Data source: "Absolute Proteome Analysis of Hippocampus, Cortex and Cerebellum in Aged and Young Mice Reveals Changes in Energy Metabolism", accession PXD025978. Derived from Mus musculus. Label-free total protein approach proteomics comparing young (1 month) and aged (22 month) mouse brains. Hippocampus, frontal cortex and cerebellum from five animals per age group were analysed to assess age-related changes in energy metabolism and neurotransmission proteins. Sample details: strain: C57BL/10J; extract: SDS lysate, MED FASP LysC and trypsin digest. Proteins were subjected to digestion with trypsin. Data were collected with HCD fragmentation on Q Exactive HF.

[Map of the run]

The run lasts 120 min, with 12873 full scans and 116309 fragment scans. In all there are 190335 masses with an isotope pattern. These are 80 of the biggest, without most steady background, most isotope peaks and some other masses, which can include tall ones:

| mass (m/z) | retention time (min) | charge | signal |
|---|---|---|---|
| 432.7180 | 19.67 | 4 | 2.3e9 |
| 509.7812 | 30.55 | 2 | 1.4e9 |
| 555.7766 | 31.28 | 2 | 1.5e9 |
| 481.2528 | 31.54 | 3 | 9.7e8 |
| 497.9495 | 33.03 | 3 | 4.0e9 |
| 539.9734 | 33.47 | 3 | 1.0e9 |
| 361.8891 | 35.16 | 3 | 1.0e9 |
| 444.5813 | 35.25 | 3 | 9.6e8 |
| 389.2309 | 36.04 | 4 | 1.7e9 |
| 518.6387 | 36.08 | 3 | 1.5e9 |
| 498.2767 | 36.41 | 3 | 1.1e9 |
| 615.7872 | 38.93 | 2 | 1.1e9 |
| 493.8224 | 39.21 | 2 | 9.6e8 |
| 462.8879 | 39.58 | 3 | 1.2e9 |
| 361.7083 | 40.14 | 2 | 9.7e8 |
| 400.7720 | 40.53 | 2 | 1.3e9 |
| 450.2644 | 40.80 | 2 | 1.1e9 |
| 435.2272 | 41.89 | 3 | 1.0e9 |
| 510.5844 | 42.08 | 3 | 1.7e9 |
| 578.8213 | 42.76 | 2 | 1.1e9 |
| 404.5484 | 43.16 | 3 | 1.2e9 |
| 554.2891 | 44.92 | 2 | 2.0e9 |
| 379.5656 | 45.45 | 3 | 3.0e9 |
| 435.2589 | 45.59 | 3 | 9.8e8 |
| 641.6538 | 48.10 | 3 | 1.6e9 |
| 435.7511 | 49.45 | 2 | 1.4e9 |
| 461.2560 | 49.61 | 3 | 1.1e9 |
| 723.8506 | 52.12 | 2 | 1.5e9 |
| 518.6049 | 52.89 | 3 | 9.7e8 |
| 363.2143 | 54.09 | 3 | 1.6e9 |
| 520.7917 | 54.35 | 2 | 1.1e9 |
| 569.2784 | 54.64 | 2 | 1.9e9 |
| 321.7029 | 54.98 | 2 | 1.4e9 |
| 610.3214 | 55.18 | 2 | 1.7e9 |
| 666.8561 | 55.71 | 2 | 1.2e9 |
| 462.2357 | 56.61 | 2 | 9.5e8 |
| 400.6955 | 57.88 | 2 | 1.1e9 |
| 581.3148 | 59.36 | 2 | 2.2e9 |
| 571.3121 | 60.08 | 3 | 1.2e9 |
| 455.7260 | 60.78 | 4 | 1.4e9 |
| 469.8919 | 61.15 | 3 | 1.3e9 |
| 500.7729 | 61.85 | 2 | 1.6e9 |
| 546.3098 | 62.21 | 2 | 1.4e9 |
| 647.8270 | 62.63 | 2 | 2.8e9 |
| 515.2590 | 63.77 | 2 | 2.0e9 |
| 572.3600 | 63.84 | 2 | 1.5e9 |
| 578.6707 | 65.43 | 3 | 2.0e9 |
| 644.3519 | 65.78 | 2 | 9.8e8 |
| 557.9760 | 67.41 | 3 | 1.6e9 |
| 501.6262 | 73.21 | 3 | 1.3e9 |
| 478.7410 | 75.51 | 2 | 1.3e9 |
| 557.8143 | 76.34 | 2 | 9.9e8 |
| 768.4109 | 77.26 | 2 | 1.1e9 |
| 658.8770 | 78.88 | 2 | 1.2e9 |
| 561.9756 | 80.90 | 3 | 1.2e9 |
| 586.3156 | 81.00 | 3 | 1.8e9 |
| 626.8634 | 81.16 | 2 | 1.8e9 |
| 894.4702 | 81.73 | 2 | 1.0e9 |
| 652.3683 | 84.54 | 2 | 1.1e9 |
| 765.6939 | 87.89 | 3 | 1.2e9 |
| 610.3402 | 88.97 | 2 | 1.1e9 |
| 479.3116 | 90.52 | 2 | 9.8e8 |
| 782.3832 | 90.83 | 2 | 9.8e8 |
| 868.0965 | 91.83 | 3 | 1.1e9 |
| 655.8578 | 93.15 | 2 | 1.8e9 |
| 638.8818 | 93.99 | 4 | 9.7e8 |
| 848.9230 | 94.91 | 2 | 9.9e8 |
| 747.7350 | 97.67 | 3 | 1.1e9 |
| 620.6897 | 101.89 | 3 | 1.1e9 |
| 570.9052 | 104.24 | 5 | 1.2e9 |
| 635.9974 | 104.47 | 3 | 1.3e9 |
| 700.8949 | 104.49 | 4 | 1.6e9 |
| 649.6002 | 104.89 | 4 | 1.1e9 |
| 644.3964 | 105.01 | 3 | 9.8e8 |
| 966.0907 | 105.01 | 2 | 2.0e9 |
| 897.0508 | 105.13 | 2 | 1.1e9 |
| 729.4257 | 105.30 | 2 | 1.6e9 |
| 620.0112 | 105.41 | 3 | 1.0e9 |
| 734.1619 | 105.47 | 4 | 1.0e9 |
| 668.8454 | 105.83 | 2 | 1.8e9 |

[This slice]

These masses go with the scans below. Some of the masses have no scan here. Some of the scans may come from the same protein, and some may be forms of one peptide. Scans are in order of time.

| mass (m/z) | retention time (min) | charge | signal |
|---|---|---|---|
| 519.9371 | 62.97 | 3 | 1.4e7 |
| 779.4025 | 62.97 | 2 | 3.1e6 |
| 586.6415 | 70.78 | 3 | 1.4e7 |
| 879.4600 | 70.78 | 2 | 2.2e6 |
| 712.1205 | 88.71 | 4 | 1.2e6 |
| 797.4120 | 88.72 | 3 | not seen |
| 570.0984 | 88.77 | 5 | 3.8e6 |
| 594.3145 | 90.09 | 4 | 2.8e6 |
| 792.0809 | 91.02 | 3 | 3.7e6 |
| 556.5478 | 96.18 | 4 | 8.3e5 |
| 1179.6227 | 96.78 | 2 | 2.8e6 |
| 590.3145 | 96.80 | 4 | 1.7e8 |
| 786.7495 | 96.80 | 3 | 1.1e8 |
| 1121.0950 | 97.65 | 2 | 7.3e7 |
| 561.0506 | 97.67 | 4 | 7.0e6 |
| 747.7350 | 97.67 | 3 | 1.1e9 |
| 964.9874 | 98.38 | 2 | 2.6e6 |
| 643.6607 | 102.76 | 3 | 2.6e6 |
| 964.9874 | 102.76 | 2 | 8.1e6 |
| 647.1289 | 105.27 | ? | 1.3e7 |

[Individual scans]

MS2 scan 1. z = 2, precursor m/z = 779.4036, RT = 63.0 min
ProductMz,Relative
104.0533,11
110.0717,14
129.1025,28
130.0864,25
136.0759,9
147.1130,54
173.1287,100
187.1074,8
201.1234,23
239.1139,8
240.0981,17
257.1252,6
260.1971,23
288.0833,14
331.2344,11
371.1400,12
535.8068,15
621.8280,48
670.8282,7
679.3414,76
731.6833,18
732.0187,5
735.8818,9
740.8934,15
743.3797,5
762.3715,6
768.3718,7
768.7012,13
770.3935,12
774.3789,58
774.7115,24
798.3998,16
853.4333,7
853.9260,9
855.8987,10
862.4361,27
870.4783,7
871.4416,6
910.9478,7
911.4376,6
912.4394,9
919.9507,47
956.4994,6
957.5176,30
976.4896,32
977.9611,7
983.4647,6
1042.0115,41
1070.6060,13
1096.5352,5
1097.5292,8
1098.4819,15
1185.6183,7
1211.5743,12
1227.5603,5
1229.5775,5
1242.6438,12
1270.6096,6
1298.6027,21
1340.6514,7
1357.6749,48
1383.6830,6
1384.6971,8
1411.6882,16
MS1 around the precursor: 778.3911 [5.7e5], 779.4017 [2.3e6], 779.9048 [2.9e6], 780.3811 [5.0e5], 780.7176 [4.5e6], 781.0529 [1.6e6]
Assignment: SLDGDLSGRYYALK 0.99
From: Creatine kinase B-type (Ckb, Q04447)
Peak assignments:
- 129.1025: y1-H2O
- 130.0864: y1-NH3
- 136.0759: immonium Y
- 147.1130: y1
- 173.1287: a2
- 201.1234: b2
- 260.1971: y2
- 288.0833: int DGD
- 331.2344: y3
- 535.8068: y9^2+
- 621.8280: y11^2+
- 670.8282: y12-NH3^2+
- 679.3414: y12^2+
- 735.8818: y13^2+
- 770.3935: p-H2O^2+
- 870.4783: y7
- 957.5176: y8
- 1070.6060: y9
- 1185.6183: y10
- 1227.5603: b11
- 1242.6438: y11
- 1270.6096: a12
- 1298.6027: b12
- 1340.6514: y12-NH3
- 1357.6749: y12
- 1383.6830: a13
- 1384.6971: a13 M+1
- 1411.6882: b13

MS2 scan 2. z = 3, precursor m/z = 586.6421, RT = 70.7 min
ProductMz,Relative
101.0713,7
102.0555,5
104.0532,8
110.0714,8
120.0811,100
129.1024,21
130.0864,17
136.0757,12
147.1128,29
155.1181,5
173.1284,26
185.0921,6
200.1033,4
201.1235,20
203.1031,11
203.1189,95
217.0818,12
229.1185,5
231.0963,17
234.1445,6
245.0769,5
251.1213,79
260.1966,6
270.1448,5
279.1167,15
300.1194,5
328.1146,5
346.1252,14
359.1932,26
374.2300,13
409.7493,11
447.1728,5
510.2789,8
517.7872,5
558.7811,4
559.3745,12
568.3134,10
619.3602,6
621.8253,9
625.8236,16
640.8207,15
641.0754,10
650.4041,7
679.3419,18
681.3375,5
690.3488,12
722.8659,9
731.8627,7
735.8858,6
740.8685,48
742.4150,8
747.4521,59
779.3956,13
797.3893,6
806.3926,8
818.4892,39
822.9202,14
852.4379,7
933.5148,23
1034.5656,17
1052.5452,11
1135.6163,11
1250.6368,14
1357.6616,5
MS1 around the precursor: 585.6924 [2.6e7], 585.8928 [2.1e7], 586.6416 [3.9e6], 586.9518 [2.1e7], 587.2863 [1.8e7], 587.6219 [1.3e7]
Compared with scan 1, this peptide measures about 200.11 Da heavier. Recurring here: that scan's y1, y2, y11^2+, y12, y12^2+ and y13^2+.
Assignment: LSSLDGDLSGRYYALK 0.90
From: Creatine kinase B-type (Ckb, Q04447)
Peak assignments:
- 129.1024: y1-H2O
- 130.0864: y1-NH3
- 136.0757: immonium Y
- 147.1128: y1
- 173.1284: a2
- 201.1235: b2
- 260.1966: y2
- 270.1448: b3-H2O
- 621.8253: y11^2+
- 679.3419: y12^2+
- 735.8858: y13^2+
- 740.8685: b14-H2O^2+
- 779.3956: y14^2+
- 797.3893: b15-H2O^2+
- 806.3926: b15^2+
- 822.9202: y15^2+
- 1357.6616: y12

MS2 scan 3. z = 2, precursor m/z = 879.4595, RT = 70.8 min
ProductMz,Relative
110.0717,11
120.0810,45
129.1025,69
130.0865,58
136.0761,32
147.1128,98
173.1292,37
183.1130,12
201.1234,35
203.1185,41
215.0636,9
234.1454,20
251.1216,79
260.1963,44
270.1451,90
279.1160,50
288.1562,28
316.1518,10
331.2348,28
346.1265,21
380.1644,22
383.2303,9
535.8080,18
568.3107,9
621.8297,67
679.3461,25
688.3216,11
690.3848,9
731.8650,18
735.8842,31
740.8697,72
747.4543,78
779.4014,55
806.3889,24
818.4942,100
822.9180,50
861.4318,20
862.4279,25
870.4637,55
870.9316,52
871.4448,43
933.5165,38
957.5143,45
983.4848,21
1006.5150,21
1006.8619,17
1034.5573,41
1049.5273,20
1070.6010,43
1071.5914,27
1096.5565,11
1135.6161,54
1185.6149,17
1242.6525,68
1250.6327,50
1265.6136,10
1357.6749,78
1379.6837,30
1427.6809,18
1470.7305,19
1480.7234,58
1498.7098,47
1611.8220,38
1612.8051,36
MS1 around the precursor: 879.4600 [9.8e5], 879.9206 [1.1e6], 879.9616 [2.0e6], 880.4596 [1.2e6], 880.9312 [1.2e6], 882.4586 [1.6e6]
The same neutral mass as scan 2, in a different charge state and at about the same time. Recurring here: scan 2's y1, y2, y11^2+, y12, y12^2+, y13^2+, y14^2+ and y15^2+.
Assignment: LSSLDGDLSGRYYALK 0.99
From: Creatine kinase B-type (Ckb, Q04447)
Peak assignments:
- 129.1025: y1-H2O
- 130.0865: y1-NH3
- 136.0761: immonium Y
- 147.1128: y1
- 173.1292: a2
- 183.1130: b2-H2O
- 201.1234: b2
- 260.1963: y2
- 270.1451: b3-H2O
- 288.1562: b3
- 316.1518: int SLD
- 331.2348: y3
- 383.2303: b4-H2O
- 535.8080: y9^2+
- 621.8297: y11^2+
- 679.3461: y12^2+
- 688.3216: b7
- 735.8842: y13^2+
- 779.4014: y14^2+
- 822.9180: y15^2+
- 870.4637: p-H2O^2+
- 957.5143: y8
- 1070.6010: y9
- 1185.6149: y10
- 1242.6525: y11
- 1357.6749: y12
- 1427.6809: b13
- 1470.7305: a14
- 1480.7234: b14-H2O
- 1498.7098: b14
- 1611.8220: b15

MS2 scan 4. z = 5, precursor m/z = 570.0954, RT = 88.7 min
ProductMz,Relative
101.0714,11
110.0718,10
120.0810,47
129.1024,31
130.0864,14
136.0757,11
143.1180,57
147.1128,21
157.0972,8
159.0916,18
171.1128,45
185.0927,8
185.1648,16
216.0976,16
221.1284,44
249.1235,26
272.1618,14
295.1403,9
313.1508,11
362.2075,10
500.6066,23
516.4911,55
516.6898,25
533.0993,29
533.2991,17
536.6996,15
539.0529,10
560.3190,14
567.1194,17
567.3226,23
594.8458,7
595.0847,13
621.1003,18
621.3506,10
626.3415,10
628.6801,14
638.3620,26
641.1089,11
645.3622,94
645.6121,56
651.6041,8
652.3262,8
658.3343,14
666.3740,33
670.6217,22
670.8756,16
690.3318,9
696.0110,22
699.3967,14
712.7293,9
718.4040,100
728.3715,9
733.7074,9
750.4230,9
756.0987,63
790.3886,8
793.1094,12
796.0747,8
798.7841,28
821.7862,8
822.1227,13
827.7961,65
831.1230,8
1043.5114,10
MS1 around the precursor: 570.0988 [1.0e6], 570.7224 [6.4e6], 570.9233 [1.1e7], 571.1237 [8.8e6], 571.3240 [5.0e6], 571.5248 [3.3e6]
Assignment: TFLVWINEEDHLRVISMQKGGNMK with an M+1 precursor 0.50
From: Creatine kinase B-type (Ckb, Q04447), if the peptide is right
Peak assignments:
- 101.0714: immonium Q
- 110.0718: immonium H
- 120.0810: immonium F
- 129.1024: y1-H2O
- 130.0864: y1-NH3
- 147.1128: y1
- 159.0916: immonium W
- 221.1284: a2
- 249.1235: b2
- 362.2075: b3
- 696.0110: y18^3+
- 733.7074: y19^3+
- 1043.5114: y18^2+

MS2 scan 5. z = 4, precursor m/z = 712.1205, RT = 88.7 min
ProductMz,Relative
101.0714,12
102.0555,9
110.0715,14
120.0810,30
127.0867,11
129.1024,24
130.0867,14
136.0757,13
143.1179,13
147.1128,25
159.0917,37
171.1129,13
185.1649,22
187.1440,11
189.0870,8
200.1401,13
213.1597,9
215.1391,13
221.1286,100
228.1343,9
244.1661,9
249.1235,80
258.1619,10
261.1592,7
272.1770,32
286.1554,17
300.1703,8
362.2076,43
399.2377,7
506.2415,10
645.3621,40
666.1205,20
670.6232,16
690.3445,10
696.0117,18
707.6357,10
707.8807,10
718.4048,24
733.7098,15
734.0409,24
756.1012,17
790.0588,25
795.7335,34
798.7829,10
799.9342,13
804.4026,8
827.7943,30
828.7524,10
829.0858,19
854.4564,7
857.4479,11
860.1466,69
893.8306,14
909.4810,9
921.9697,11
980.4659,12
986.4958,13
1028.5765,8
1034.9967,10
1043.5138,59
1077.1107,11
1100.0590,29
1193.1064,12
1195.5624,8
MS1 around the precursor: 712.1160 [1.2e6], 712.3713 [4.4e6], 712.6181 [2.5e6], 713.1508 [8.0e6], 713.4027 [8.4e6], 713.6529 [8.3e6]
Assignment: TFLVWINEEDHLRVISMQKGGNMK 0.99
From: Creatine kinase B-type (Ckb, Q04447)
Peak assignments:
- 101.0714: immonium Q
- 102.0555: immonium E
- 110.0715: immonium H
- 120.0810: immonium F
- 129.1024: y1-H2O
- 130.0867: y1-NH3
- 147.1128: y1
- 159.0917: immonium W
- 185.1649: int LV-CO
- 200.1401: int IN-CO
- 213.1597: int LV
- 221.1286: a2
- 228.1343: int IN
- 249.1235: b2
- 258.1619: int VW-CO
- 261.1592: int FL
- 272.1770: int WI-CO
- 286.1554: int VW
- 300.1703: int WI
- 362.2076: b3
- 399.2377: int LVW
- 506.2415: y5
- 696.0117: y18^3+
- 733.7098: y19^3+
- 734.0409: y19^3+ M+1
- 795.7335: y20^3+
- 799.9342: y14^2+
- 828.7524: y21^3+
- 829.0858: y21^3+ M+1
- 857.4479: y15^2+
- 921.9697: y16^2+
- 980.4659: y9
- 986.4958: y17^2+
- 1034.9967: y18-NH3^2+
- 1043.5138: y18^2+
- 1100.0590: y19^2+

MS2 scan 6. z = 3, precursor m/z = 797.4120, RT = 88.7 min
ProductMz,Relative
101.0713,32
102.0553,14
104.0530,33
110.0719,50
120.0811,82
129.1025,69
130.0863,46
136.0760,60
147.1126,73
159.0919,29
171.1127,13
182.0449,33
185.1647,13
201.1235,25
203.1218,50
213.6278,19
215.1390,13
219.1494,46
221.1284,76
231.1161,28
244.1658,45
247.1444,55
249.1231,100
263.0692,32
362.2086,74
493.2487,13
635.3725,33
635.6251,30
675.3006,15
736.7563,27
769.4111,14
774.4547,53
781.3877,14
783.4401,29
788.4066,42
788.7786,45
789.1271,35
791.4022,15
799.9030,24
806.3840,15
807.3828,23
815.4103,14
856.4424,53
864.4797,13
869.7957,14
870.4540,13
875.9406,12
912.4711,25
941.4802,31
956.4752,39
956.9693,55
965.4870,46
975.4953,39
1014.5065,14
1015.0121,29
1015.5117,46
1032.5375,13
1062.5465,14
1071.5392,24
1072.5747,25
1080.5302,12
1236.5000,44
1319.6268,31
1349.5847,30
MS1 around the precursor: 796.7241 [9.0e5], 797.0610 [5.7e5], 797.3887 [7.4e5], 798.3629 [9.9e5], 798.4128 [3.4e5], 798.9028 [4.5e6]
Assignment: TFLVW[Dioxidation]INEEDHLRVISMQK 0.40
From: Creatine kinase B-type (Ckb, Q04447), if the peptide is right
Peak assignments:
- 101.0713: immonium Q
- 102.0553: immonium E
- 104.0530: immonium M
- 110.0719: immonium H
- 120.0811: immonium F
- 129.1025: y1-H2O
- 130.0863: y1-NH3
- 147.1126: y1
- 159.0919: immonium W
- 201.1235: int IS
- 221.1284: a2
- 231.1161: b2-H2O
- 249.1231: b2
- 362.2086: b3
- 493.2487: y4
- 791.4022: p-H2O^3+
- 799.9030: y13^2+
- 856.4424: y14^2+
- 956.4752: y15-H2O^2+
- 956.9693: y15-NH3^2+
- 965.4870: y15^2+
- 1015.0121: y16^2+
- 1015.5117: y16^2+ M+1
- 1062.5465: y17-H2O^2+

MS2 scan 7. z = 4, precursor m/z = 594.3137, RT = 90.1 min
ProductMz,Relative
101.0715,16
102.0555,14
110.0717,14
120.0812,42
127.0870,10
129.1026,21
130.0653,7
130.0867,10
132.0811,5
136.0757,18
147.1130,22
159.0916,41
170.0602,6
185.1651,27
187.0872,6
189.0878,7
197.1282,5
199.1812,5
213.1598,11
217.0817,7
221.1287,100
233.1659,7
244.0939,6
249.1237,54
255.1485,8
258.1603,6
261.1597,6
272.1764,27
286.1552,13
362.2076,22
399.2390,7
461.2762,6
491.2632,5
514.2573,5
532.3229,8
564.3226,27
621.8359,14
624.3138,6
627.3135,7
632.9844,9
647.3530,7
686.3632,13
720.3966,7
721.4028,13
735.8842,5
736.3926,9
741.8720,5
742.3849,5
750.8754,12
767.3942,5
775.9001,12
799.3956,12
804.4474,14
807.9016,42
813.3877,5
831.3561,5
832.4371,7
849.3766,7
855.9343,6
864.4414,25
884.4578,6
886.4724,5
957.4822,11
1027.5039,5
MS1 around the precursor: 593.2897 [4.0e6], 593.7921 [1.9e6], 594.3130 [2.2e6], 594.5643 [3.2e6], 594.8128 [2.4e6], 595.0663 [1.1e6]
Relative to scan 5, this peptide measures about 471.23 Da lighter. Shared peaks include that scan's b2, b3 and y1. Moved by the same mass, divided by the ion's charge: that scan's y14^2+ to 564.3226 (y9^2+ here), y15^2+ to 621.8359 (y10^2+ here), y16^2+ to 686.3632 (y11^2+ here), y17^2+ to 750.8754 (y12^2+ here), y18^2+ to 807.9016 (y13^2+ here).
Assignment: TFLVWINEEDHLRVISM[Oxidation]QK 0.99
From: Creatine kinase B-type (Ckb, Q04447)
Peak assignments:
- 101.0715: immonium Q
- 102.0555: immonium E
- 110.0717: immonium H
- 120.0812: immonium F
- 129.1026: y1-H2O
- 130.0867: y1-NH3
- 147.1130: y1
- 159.0916: immonium W
- 185.1651: int LV-CO
- 213.1598: int LV
- 221.1287: a2
- 233.1659: int FL-CO
- 244.0939: int NE
- 249.1237: b2
- 258.1603: int VW-CO
- 261.1597: int FL
- 286.1552: int VW
- 362.2076: b3
- 399.2390: int LVW
- 461.2762: b4
- 532.3229: y9-CH4SO^2+
- 564.3226: y9^2+
- 621.8359: y10^2+
- 647.3530: b5
- 686.3632: y11^2+
- 741.8720: y12-H2O^2+
- 750.8754: y12^2+
- 775.9001: y13-CH4SO^2+
- 807.9016: y13^2+
- 832.4371: y14-CH4SO^2+
- 855.9343: y14-NH3^2+
- 864.4414: y14^2+
- 957.4822: y15^2+

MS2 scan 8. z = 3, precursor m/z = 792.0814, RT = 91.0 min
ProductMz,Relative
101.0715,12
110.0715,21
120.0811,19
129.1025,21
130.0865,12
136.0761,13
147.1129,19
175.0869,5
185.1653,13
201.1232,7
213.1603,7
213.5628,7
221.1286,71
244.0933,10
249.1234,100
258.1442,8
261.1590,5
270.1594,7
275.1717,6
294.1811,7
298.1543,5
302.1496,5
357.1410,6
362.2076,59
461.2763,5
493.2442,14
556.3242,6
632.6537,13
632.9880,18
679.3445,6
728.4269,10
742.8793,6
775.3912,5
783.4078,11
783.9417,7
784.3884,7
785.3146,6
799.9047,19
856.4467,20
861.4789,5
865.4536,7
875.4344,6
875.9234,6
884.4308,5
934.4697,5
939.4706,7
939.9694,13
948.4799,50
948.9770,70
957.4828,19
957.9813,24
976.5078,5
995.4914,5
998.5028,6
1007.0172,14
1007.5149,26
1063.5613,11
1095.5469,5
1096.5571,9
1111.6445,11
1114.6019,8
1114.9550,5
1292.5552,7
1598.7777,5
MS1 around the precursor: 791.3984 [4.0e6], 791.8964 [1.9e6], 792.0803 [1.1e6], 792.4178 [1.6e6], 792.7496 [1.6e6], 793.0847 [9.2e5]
The same neutral mass as scan 7, at another charge. A modification may sit on another residue here, which would move the fragments between the two sites. The peaks in common include that scan's b2, b3, b4, y1 and y15^2+.
Assignment: TFLVW[Oxidation]INEEDHLRVISMQK 0.90
From: Creatine kinase B-type (Ckb, Q04447)
Peak assignments:
- 101.0715: immonium Q
- 110.0715: immonium H
- 120.0811: immonium F
- 129.1025: y1-H2O
- 130.0865: y1-NH3
- 147.1129: y1
- 185.1653: int LV-CO
- 201.1232: int IS
- 213.1603: int LV
- 221.1286: a2
- 244.0933: int NE
- 249.1234: b2
- 258.1442: y2-NH3
- 261.1590: int FL
- 275.1717: y2
- 302.1496: int VW[Oxidation]
- 362.2076: b3
- 461.2763: b4
- 493.2442: y4
- 556.3242: y9^2+
- 742.8793: y12^2+
- 799.9047: y13^2+
- 856.4467: y14^2+
- 948.4799: y15-H2O^2+
- 948.9770: y15-NH3^2+
- 957.4828: y15^2+
- 957.9813: y15^2+ M+1
- 976.5078: b16-NH3^2+
- 998.5028: y16-NH3^2+
- 1007.0172: y16^2+
- 1007.5149: y16^2+ M+1
- 1063.5613: y17^2+
- 1111.6445: y9

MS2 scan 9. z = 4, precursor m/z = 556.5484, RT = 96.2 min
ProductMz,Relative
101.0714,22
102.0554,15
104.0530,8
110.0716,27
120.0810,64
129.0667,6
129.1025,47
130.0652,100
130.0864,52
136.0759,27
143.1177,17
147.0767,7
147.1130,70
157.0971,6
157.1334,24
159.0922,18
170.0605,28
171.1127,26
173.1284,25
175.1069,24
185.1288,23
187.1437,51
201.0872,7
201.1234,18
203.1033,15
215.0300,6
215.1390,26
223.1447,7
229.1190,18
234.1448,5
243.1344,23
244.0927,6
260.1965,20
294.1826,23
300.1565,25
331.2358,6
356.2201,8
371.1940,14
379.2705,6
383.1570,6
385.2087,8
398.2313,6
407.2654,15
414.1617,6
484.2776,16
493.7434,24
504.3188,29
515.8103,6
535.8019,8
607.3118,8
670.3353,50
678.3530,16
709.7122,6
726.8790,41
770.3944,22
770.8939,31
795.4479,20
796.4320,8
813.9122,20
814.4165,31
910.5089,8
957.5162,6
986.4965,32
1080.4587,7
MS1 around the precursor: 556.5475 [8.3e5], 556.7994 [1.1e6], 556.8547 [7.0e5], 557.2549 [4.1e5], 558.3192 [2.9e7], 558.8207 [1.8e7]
Assignment: LAVEALSSLD[Dehydrated]GDLSGRYYALK 0.45; else LAVEALSSLDGD[Dehydrated]LSGRYYALK 0.45
The site of the modification is ambiguous.
From: Creatine kinase B-type (Ckb, Q04447)
Peak assignments (best match):
- 102.0554: immonium E
- 129.1025: y1-H2O
- 130.0864: y1-NH3
- 136.0759: immonium Y
- 147.1130: y1
- 157.1334: a2
- 185.1288: b2
- 260.1965: y2
- 300.1565: int AVE
- 331.2358: y3
- 371.1940: int AVEA
- 383.1570: int LD[Dehydrated]GD
- 484.2776: b5
- 535.8019: y9^2+
- 670.3353: y12^2+
- 726.8790: y13^2+
- 770.3944: y14^2+
- 770.8939: y14^2+ M+1
- 796.4320: y6-NH3
- 813.9122: y15^2+
- 814.4165: y15^2+ M+1
- 957.5162: y8

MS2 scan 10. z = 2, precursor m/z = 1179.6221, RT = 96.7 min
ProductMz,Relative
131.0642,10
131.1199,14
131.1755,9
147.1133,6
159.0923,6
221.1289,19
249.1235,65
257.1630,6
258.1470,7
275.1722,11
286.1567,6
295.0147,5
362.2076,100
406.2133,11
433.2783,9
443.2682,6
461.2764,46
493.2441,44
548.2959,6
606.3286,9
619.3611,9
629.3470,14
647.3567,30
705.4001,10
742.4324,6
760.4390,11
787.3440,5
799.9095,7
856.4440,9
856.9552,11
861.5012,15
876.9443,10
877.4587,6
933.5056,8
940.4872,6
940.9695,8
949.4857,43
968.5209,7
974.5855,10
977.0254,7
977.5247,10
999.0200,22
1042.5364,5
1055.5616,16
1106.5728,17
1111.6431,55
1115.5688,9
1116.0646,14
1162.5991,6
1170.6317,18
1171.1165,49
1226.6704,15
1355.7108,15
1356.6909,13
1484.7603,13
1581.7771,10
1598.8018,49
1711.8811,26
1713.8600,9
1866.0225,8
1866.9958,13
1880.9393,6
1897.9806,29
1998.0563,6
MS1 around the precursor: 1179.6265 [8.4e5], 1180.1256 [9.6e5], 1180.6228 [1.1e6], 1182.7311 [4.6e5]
Against scan 8, the neutral mass is about 15.99 Da lighter. The peaks in common include scan 8's b3, b4, y1, y2, y4, y9, y13^2+ and y14^2+. Shifted by that mass, divided by the ion's charge: scan 8's y15^2+ to 949.4857, y16^2+ to 999.0200, y17^2+ to 1055.5616.
Assignment: TFLVWINEEDHLRVISMQK 0.99
From: Creatine kinase B-type (Ckb, Q04447)
Peak assignments:
- 147.1133: y1
- 159.0923: immonium W
- 221.1289: a2
- 249.1235: b2
- 257.1630: y2-H2O
- 258.1470: y2-NH3
- 275.1722: y2
- 286.1567: int VW
- 362.2076: b3
- 406.2133: y3
- 443.2682: b4-H2O
- 461.2764: b4
- 493.2441: y4
- 606.3286: y5
- 619.3611: a5
- 629.3470: b5-H2O
- 647.3567: b5
- 705.4001: y6
- 742.4324: b6-H2O
- 760.4390: b6
- 799.9095: y13^2+
- 856.4440: y14^2+
- 861.5012: y7
- 933.5056: b15^2+
- 940.4872: y15-H2O^2+
- 940.9695: y15-NH3^2+
- 949.4857: y15^2+
- 974.5855: y8
- 977.0254: b16^2+
- 977.5247: b16^2+ M+1
- 999.0200: y16^2+
- 1042.5364: b17^2+
- 1055.5616: y17^2+
- 1106.5728: b18^2+
- 1111.6431: y9
- 1171.1165: p-NH3^2+
- 1226.6704: y10
- 1355.7108: y11
- 1484.7603: y12
- 1581.7771: y13-NH3
- 1598.8018: y13
- 1711.8811: y14
- 1880.9393: y15-NH3
- 1897.9806: y15

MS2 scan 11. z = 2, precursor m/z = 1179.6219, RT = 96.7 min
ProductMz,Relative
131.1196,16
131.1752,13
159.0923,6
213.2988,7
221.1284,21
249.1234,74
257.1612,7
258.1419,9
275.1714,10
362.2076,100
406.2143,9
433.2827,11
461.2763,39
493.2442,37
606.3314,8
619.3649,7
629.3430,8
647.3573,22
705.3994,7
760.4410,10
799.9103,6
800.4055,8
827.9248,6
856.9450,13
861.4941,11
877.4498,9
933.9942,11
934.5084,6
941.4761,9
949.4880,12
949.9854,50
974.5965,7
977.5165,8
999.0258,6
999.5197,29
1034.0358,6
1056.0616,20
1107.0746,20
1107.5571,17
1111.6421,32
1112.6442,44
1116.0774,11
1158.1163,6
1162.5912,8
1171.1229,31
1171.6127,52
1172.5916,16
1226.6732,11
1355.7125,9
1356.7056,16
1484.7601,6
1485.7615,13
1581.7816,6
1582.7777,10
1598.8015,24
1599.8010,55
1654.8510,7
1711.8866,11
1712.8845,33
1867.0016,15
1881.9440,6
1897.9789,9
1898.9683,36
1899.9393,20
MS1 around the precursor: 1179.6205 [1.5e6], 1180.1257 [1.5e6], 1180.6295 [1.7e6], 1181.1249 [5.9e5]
Same precursor as scan 10 and at about the same time. The peaks in common include scan 10's y11, y12, y13, y13^2+, y14, y15, y15^2+ and y16^2+.
Assignment: TFLVWINEEDHLRVISMQK 0.99
From: Creatine kinase B-type (Ckb, Q04447)
Peak assignments:
- 159.0923: immonium W
- 221.1284: a2
- 249.1234: b2
- 257.1612: y2-H2O
- 258.1419: y2-NH3
- 275.1714: y2
- 362.2076: b3
- 406.2143: y3
- 433.2827: a4
- 461.2763: b4
- 493.2442: y4
- 606.3314: y5
- 619.3649: a5
- 629.3430: b5-H2O
- 647.3573: b5
- 705.3994: y6
- 760.4410: b6
- 799.9103: y13^2+
- 800.4055: y13^2+ M+1
- 861.4941: y7
- 949.4880: y15^2+
- 974.5965: y8
- 999.0258: y16^2+
- 1034.0358: b17-NH3^2+
- 1111.6421: y9
- 1112.6442: y9 M+1
- 1171.1229: p-NH3^2+
- 1226.6732: y10
- 1355.7125: y11
- 1484.7601: y12
- 1581.7816: y13-NH3
- 1582.7777: y13-NH3 M+1
- 1598.8015: y13
- 1711.8866: y14
- 1897.9789: y15

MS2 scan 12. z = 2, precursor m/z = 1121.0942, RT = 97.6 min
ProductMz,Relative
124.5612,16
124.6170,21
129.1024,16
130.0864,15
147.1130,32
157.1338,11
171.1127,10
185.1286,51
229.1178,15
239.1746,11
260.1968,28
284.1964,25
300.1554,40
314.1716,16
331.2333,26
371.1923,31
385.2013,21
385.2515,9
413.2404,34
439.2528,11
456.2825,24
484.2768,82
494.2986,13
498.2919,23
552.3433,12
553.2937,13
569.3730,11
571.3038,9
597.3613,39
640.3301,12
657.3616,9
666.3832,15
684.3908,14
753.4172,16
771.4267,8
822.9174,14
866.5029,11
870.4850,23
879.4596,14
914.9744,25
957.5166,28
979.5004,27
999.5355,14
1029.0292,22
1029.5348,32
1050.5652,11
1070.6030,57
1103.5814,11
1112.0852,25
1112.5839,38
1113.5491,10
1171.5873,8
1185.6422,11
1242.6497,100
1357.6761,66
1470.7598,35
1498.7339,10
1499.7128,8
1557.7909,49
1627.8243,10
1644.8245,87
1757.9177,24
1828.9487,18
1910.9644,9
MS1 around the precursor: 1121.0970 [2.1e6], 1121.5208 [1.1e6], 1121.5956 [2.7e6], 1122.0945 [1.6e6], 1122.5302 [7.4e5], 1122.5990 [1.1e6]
Relative to scan 2, this peptide measures about 483.27 Da heavier. Recurring here: scan 2's y1, y2, y12 and y15^2+. Moved by the same mass: scan 2's b2 to 684.3908 (b7 here).
Assignment: LAVEALSSLDGDLSGRYYALK 0.99
From: Creatine kinase B-type (Ckb, Q04447)
Peak assignments:
- 129.1024: y1-H2O
- 130.0864: y1-NH3
- 147.1130: y1
- 157.1338: a2
- 171.1127: int AV
- 185.1286: b2
- 229.1178: int VE
- 260.1968: y2
- 284.1964: b3
- 300.1554: int AVE
- 314.1716: int EAL
- 331.2333: y3
- 371.1923: int AVEA
- 413.2404: b4
- 456.2825: a5
- 484.2768: b5
- 494.2986: y4
- 597.3613: b6
- 640.3301: y5-NH3
- 657.3616: y5
- 666.3832: b7-H2O
- 684.3908: b7
- 753.4172: b8-H2O
- 771.4267: b8
- 822.9174: y15^2+
- 866.5029: b9-H2O
- 870.4850: y7
- 879.4596: y16^2+
- 914.9744: y17^2+
- 957.5166: y8
- 979.5004: y18^2+
- 999.5355: b10
- 1029.0292: y19^2+
- 1029.5348: y19^2+ M+1
- 1070.6030: y9
- 1112.0852: p-H2O^2+
- 1112.5839: p-NH3^2+
- 1171.5873: b12
- 1242.6497: y11
- 1357.6761: y12
- 1470.7598: y13
- 1557.7909: y14
- 1644.8245: y15
- 1757.9177: y16
- 1828.9487: y17
- 1910.9644: b18

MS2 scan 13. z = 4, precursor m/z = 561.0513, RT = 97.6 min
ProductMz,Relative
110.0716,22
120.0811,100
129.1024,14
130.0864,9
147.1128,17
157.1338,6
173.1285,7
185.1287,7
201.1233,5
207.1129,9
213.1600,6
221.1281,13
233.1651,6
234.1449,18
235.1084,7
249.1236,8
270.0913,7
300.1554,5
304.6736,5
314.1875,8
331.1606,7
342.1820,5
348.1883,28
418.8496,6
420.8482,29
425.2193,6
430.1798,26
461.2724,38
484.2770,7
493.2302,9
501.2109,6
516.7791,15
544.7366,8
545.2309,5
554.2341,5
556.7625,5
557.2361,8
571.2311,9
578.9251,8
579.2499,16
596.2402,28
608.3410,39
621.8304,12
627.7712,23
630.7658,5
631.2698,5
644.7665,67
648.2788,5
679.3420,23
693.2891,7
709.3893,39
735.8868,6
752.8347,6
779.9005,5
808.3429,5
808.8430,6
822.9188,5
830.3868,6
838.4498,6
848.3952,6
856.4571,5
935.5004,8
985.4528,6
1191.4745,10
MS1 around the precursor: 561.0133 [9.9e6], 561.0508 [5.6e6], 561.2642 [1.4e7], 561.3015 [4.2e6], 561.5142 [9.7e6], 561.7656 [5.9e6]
Same neutral mass as scan 12, in a different charge state and at about the same time. Shared peaks include scan 12's b2, b5, y1 and y15^2+.
Assignment: LAVEALSSLDGDLSGRYYALK 0.90
From: Creatine kinase B-type (Ckb, Q04447)
Peak assignments:
- 129.1024: y1-H2O
- 130.0864: y1-NH3
- 147.1128: y1
- 157.1338: a2
- 185.1287: b2
- 484.2770: b5
- 621.8304: y11^2+
- 679.3420: y12^2+
- 735.8868: y13^2+
- 822.9188: y15^2+
Probably co-isolated: FSEHFSIHCCPPFTFLNSK, 4+, precursor 561.01. Ions: y2 234.1449, b2 235.1084, y3 348.1883, y4 461.2724, b4 501.2109, y5 608.3410, b5 648.2788, y6 709.3893, b7 848.3952, y7 856.4571, b8 985.4528, b10 1191.4745

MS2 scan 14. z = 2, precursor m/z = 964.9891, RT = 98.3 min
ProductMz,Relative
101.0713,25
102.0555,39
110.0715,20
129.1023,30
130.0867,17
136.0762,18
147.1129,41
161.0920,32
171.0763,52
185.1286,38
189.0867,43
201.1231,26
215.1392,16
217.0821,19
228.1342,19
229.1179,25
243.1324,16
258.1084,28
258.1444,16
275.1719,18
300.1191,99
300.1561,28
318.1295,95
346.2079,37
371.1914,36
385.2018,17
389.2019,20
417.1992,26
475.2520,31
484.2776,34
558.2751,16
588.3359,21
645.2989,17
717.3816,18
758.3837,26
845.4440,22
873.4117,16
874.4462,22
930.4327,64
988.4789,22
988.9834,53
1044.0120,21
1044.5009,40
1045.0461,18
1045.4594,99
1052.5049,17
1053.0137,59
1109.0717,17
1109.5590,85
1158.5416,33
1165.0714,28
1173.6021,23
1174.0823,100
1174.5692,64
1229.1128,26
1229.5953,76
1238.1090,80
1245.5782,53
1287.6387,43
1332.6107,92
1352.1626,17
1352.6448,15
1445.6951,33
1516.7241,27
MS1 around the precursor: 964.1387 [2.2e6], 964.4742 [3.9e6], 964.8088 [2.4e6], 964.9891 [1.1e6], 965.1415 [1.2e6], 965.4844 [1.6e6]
Compared with scan 12, this peptide measures about 312.21 Da lighter. Recurring here: that scan's b2 and b5. Shifted by that mass: that scan's y8 to 645.2989 (y5 here), y9 to 758.3837 (y6 here), y11 to 930.4327 (y8 here), y12 to 1045.4594 (y9 here), y13 to 1158.5416 (y10 here).
Assignment: LAVEALSSLDGDLSGRYY 0.99
From: Creatine kinase B-type (Ckb, Q04447)
Peak assignments:
- 102.0555: immonium E
- 136.0762: immonium Y
- 185.1286: b2
- 258.1444: int LSG
- 300.1561: int AVE
- 371.1914: int AVEA
- 484.2776: b5
- 645.2989: y5
- 758.3837: y6
- 873.4117: y7
- 874.4462: b17^2+
- 930.4327: y8
- 1045.4594: y9
- 1158.5416: y10
- 1245.5782: y11
- 1332.6107: y12
- 1445.6951: y13
- 1516.7241: y14

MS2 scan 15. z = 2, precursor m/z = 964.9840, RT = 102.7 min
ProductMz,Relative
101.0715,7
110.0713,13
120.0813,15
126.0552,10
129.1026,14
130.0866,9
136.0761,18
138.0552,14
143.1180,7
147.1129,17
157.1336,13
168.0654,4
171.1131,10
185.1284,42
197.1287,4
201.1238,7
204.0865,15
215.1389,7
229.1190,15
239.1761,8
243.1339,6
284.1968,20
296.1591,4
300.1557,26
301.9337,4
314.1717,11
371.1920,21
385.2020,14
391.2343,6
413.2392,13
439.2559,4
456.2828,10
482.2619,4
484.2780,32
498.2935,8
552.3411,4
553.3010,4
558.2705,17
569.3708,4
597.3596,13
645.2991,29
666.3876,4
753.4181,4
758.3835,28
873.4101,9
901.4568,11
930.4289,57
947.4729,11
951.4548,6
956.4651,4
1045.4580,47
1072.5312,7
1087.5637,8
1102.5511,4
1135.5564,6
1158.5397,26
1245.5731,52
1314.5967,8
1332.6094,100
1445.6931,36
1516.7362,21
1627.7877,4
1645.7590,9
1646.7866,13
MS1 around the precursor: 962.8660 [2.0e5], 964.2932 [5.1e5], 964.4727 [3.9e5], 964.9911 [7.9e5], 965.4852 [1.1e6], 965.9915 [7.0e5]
Same precursor as scan 14, but 4 min later. Recurring here: that scan's y7, y8, y9, y10, y11, y12, y13 and y14.
Assignment: LAVEALSSLDGDLSGRYY 0.99
From: Creatine kinase B-type (Ckb, Q04447)
Peak assignments:
- 136.0761: immonium Y
- 143.1180: int AV-CO
- 157.1336: a2
- 171.1131: int AV
- 185.1284: b2
- 201.1238: int LS
- 229.1190: int VE
- 284.1968: b3
- 296.1591: int EAL-H2O
- 300.1557: int AVE
- 314.1717: int EAL
- 371.1920: int AVEA
- 413.2392: b4
- 456.2828: a5
- 484.2780: b5
- 558.2705: y4
- 597.3596: b6
- 645.2991: y5
- 666.3876: b7-H2O
- 753.4181: b8-H2O
- 758.3835: y6
- 873.4101: y7
- 930.4289: y8
- 956.4651: p-NH3^2+
- 1045.4580: y9
- 1158.5397: y10
- 1245.5731: y11
- 1314.5967: y12-H2O
- 1332.6094: y12
- 1445.6931: y13
- 1516.7362: y14
- 1645.7590: y15

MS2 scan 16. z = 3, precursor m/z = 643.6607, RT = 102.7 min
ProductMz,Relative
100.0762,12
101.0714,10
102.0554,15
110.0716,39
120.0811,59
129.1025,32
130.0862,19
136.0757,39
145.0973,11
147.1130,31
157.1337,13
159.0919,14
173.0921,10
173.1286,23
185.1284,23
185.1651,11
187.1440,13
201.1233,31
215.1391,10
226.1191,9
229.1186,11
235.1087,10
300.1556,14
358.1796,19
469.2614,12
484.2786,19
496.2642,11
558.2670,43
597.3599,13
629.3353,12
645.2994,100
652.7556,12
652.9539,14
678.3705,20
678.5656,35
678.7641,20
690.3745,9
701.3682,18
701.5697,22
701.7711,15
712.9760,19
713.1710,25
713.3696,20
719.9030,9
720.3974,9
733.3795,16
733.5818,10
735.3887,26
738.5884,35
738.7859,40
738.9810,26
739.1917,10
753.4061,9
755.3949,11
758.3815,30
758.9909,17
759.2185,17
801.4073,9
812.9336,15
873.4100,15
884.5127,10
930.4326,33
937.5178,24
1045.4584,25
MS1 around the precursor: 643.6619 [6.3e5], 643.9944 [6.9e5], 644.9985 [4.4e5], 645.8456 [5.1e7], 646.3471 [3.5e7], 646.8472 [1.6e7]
The same neutral mass as scan 14, in a different charge state, but 4 min later. Shared peaks include scan 14's b2, b5, y5, y6, y7, y8 and y9.
Assignment: LAVEALSSLDGDLSGRYY 0.99
From: Creatine kinase B-type (Ckb, Q04447)
Peak assignments:
- 102.0554: immonium E
- 136.0757: immonium Y
- 157.1337: a2
- 185.1284: b2
- 300.1556: int AVE
- 484.2786: b5
- 558.2670: y4
- 597.3599: b6
- 645.2994: y5
- 758.3815: y6
- 873.4100: y7
- 884.5127: b9
- 930.4326: y8
- 1045.4584: y9

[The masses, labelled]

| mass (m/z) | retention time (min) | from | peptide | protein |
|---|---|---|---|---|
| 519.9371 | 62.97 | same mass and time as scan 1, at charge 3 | SLDGDLSGRYYALK | Ckb |
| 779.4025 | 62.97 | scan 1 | SLDGDLSGRYYALK | Ckb |
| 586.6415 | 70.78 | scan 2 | LSSLDGDLSGRYYALK | Ckb |
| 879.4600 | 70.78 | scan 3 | LSSLDGDLSGRYYALK | Ckb |
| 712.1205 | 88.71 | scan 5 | TFLVWINEEDHLRVISMQKGGNMK | Ckb |
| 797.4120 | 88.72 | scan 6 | TFLVW[Dioxidation]INEEDHLRVISMQK (only a guess) | Ckb, if the peptide is right |
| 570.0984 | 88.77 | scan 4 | TFLVWINEEDHLRVISMQKGGNMK with an M+1 precursor (uncertain) | Ckb, if the peptide is right |
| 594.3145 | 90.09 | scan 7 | TFLVWINEEDHLRVISM[Oxidation]QK | Ckb |
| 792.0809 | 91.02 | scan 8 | TFLVW[Oxidation]INEEDHLRVISMQK | Ckb |
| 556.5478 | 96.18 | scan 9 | LAVEALSSLD[Dehydrated]GDLSGRYYALK (site uncertain) | Ckb |
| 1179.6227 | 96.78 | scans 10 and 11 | TFLVWINEEDHLRVISMQK | Ckb |
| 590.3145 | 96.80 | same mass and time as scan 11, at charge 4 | TFLVWINEEDHLRVISMQK | Ckb |
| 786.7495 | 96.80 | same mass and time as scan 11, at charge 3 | TFLVWINEEDHLRVISMQK | Ckb |
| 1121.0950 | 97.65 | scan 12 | LAVEALSSLDGDLSGRYYALK | Ckb |
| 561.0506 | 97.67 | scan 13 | LAVEALSSLDGDLSGRYYALK | Ckb |
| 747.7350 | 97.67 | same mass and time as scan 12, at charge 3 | LAVEALSSLDGDLSGRYYALK | Ckb |
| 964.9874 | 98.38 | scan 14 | LAVEALSSLDGDLSGRYY | Ckb |
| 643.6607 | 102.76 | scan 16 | LAVEALSSLDGDLSGRYY | Ckb |
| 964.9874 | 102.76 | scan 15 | LAVEALSSLDGDLSGRYY | Ckb |
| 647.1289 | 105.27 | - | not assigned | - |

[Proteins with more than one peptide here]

- Scans 1, 2, 3, 5, 7, 8, 9, 10, 11, 12, 13, 14, 15 and 16: 6 peptides of Creatine kinase B-type (Ckb, Q04447). These scans cover residues 157-177 and 224-247 of its 381 residues. Scans 4 and 6 may belong here too.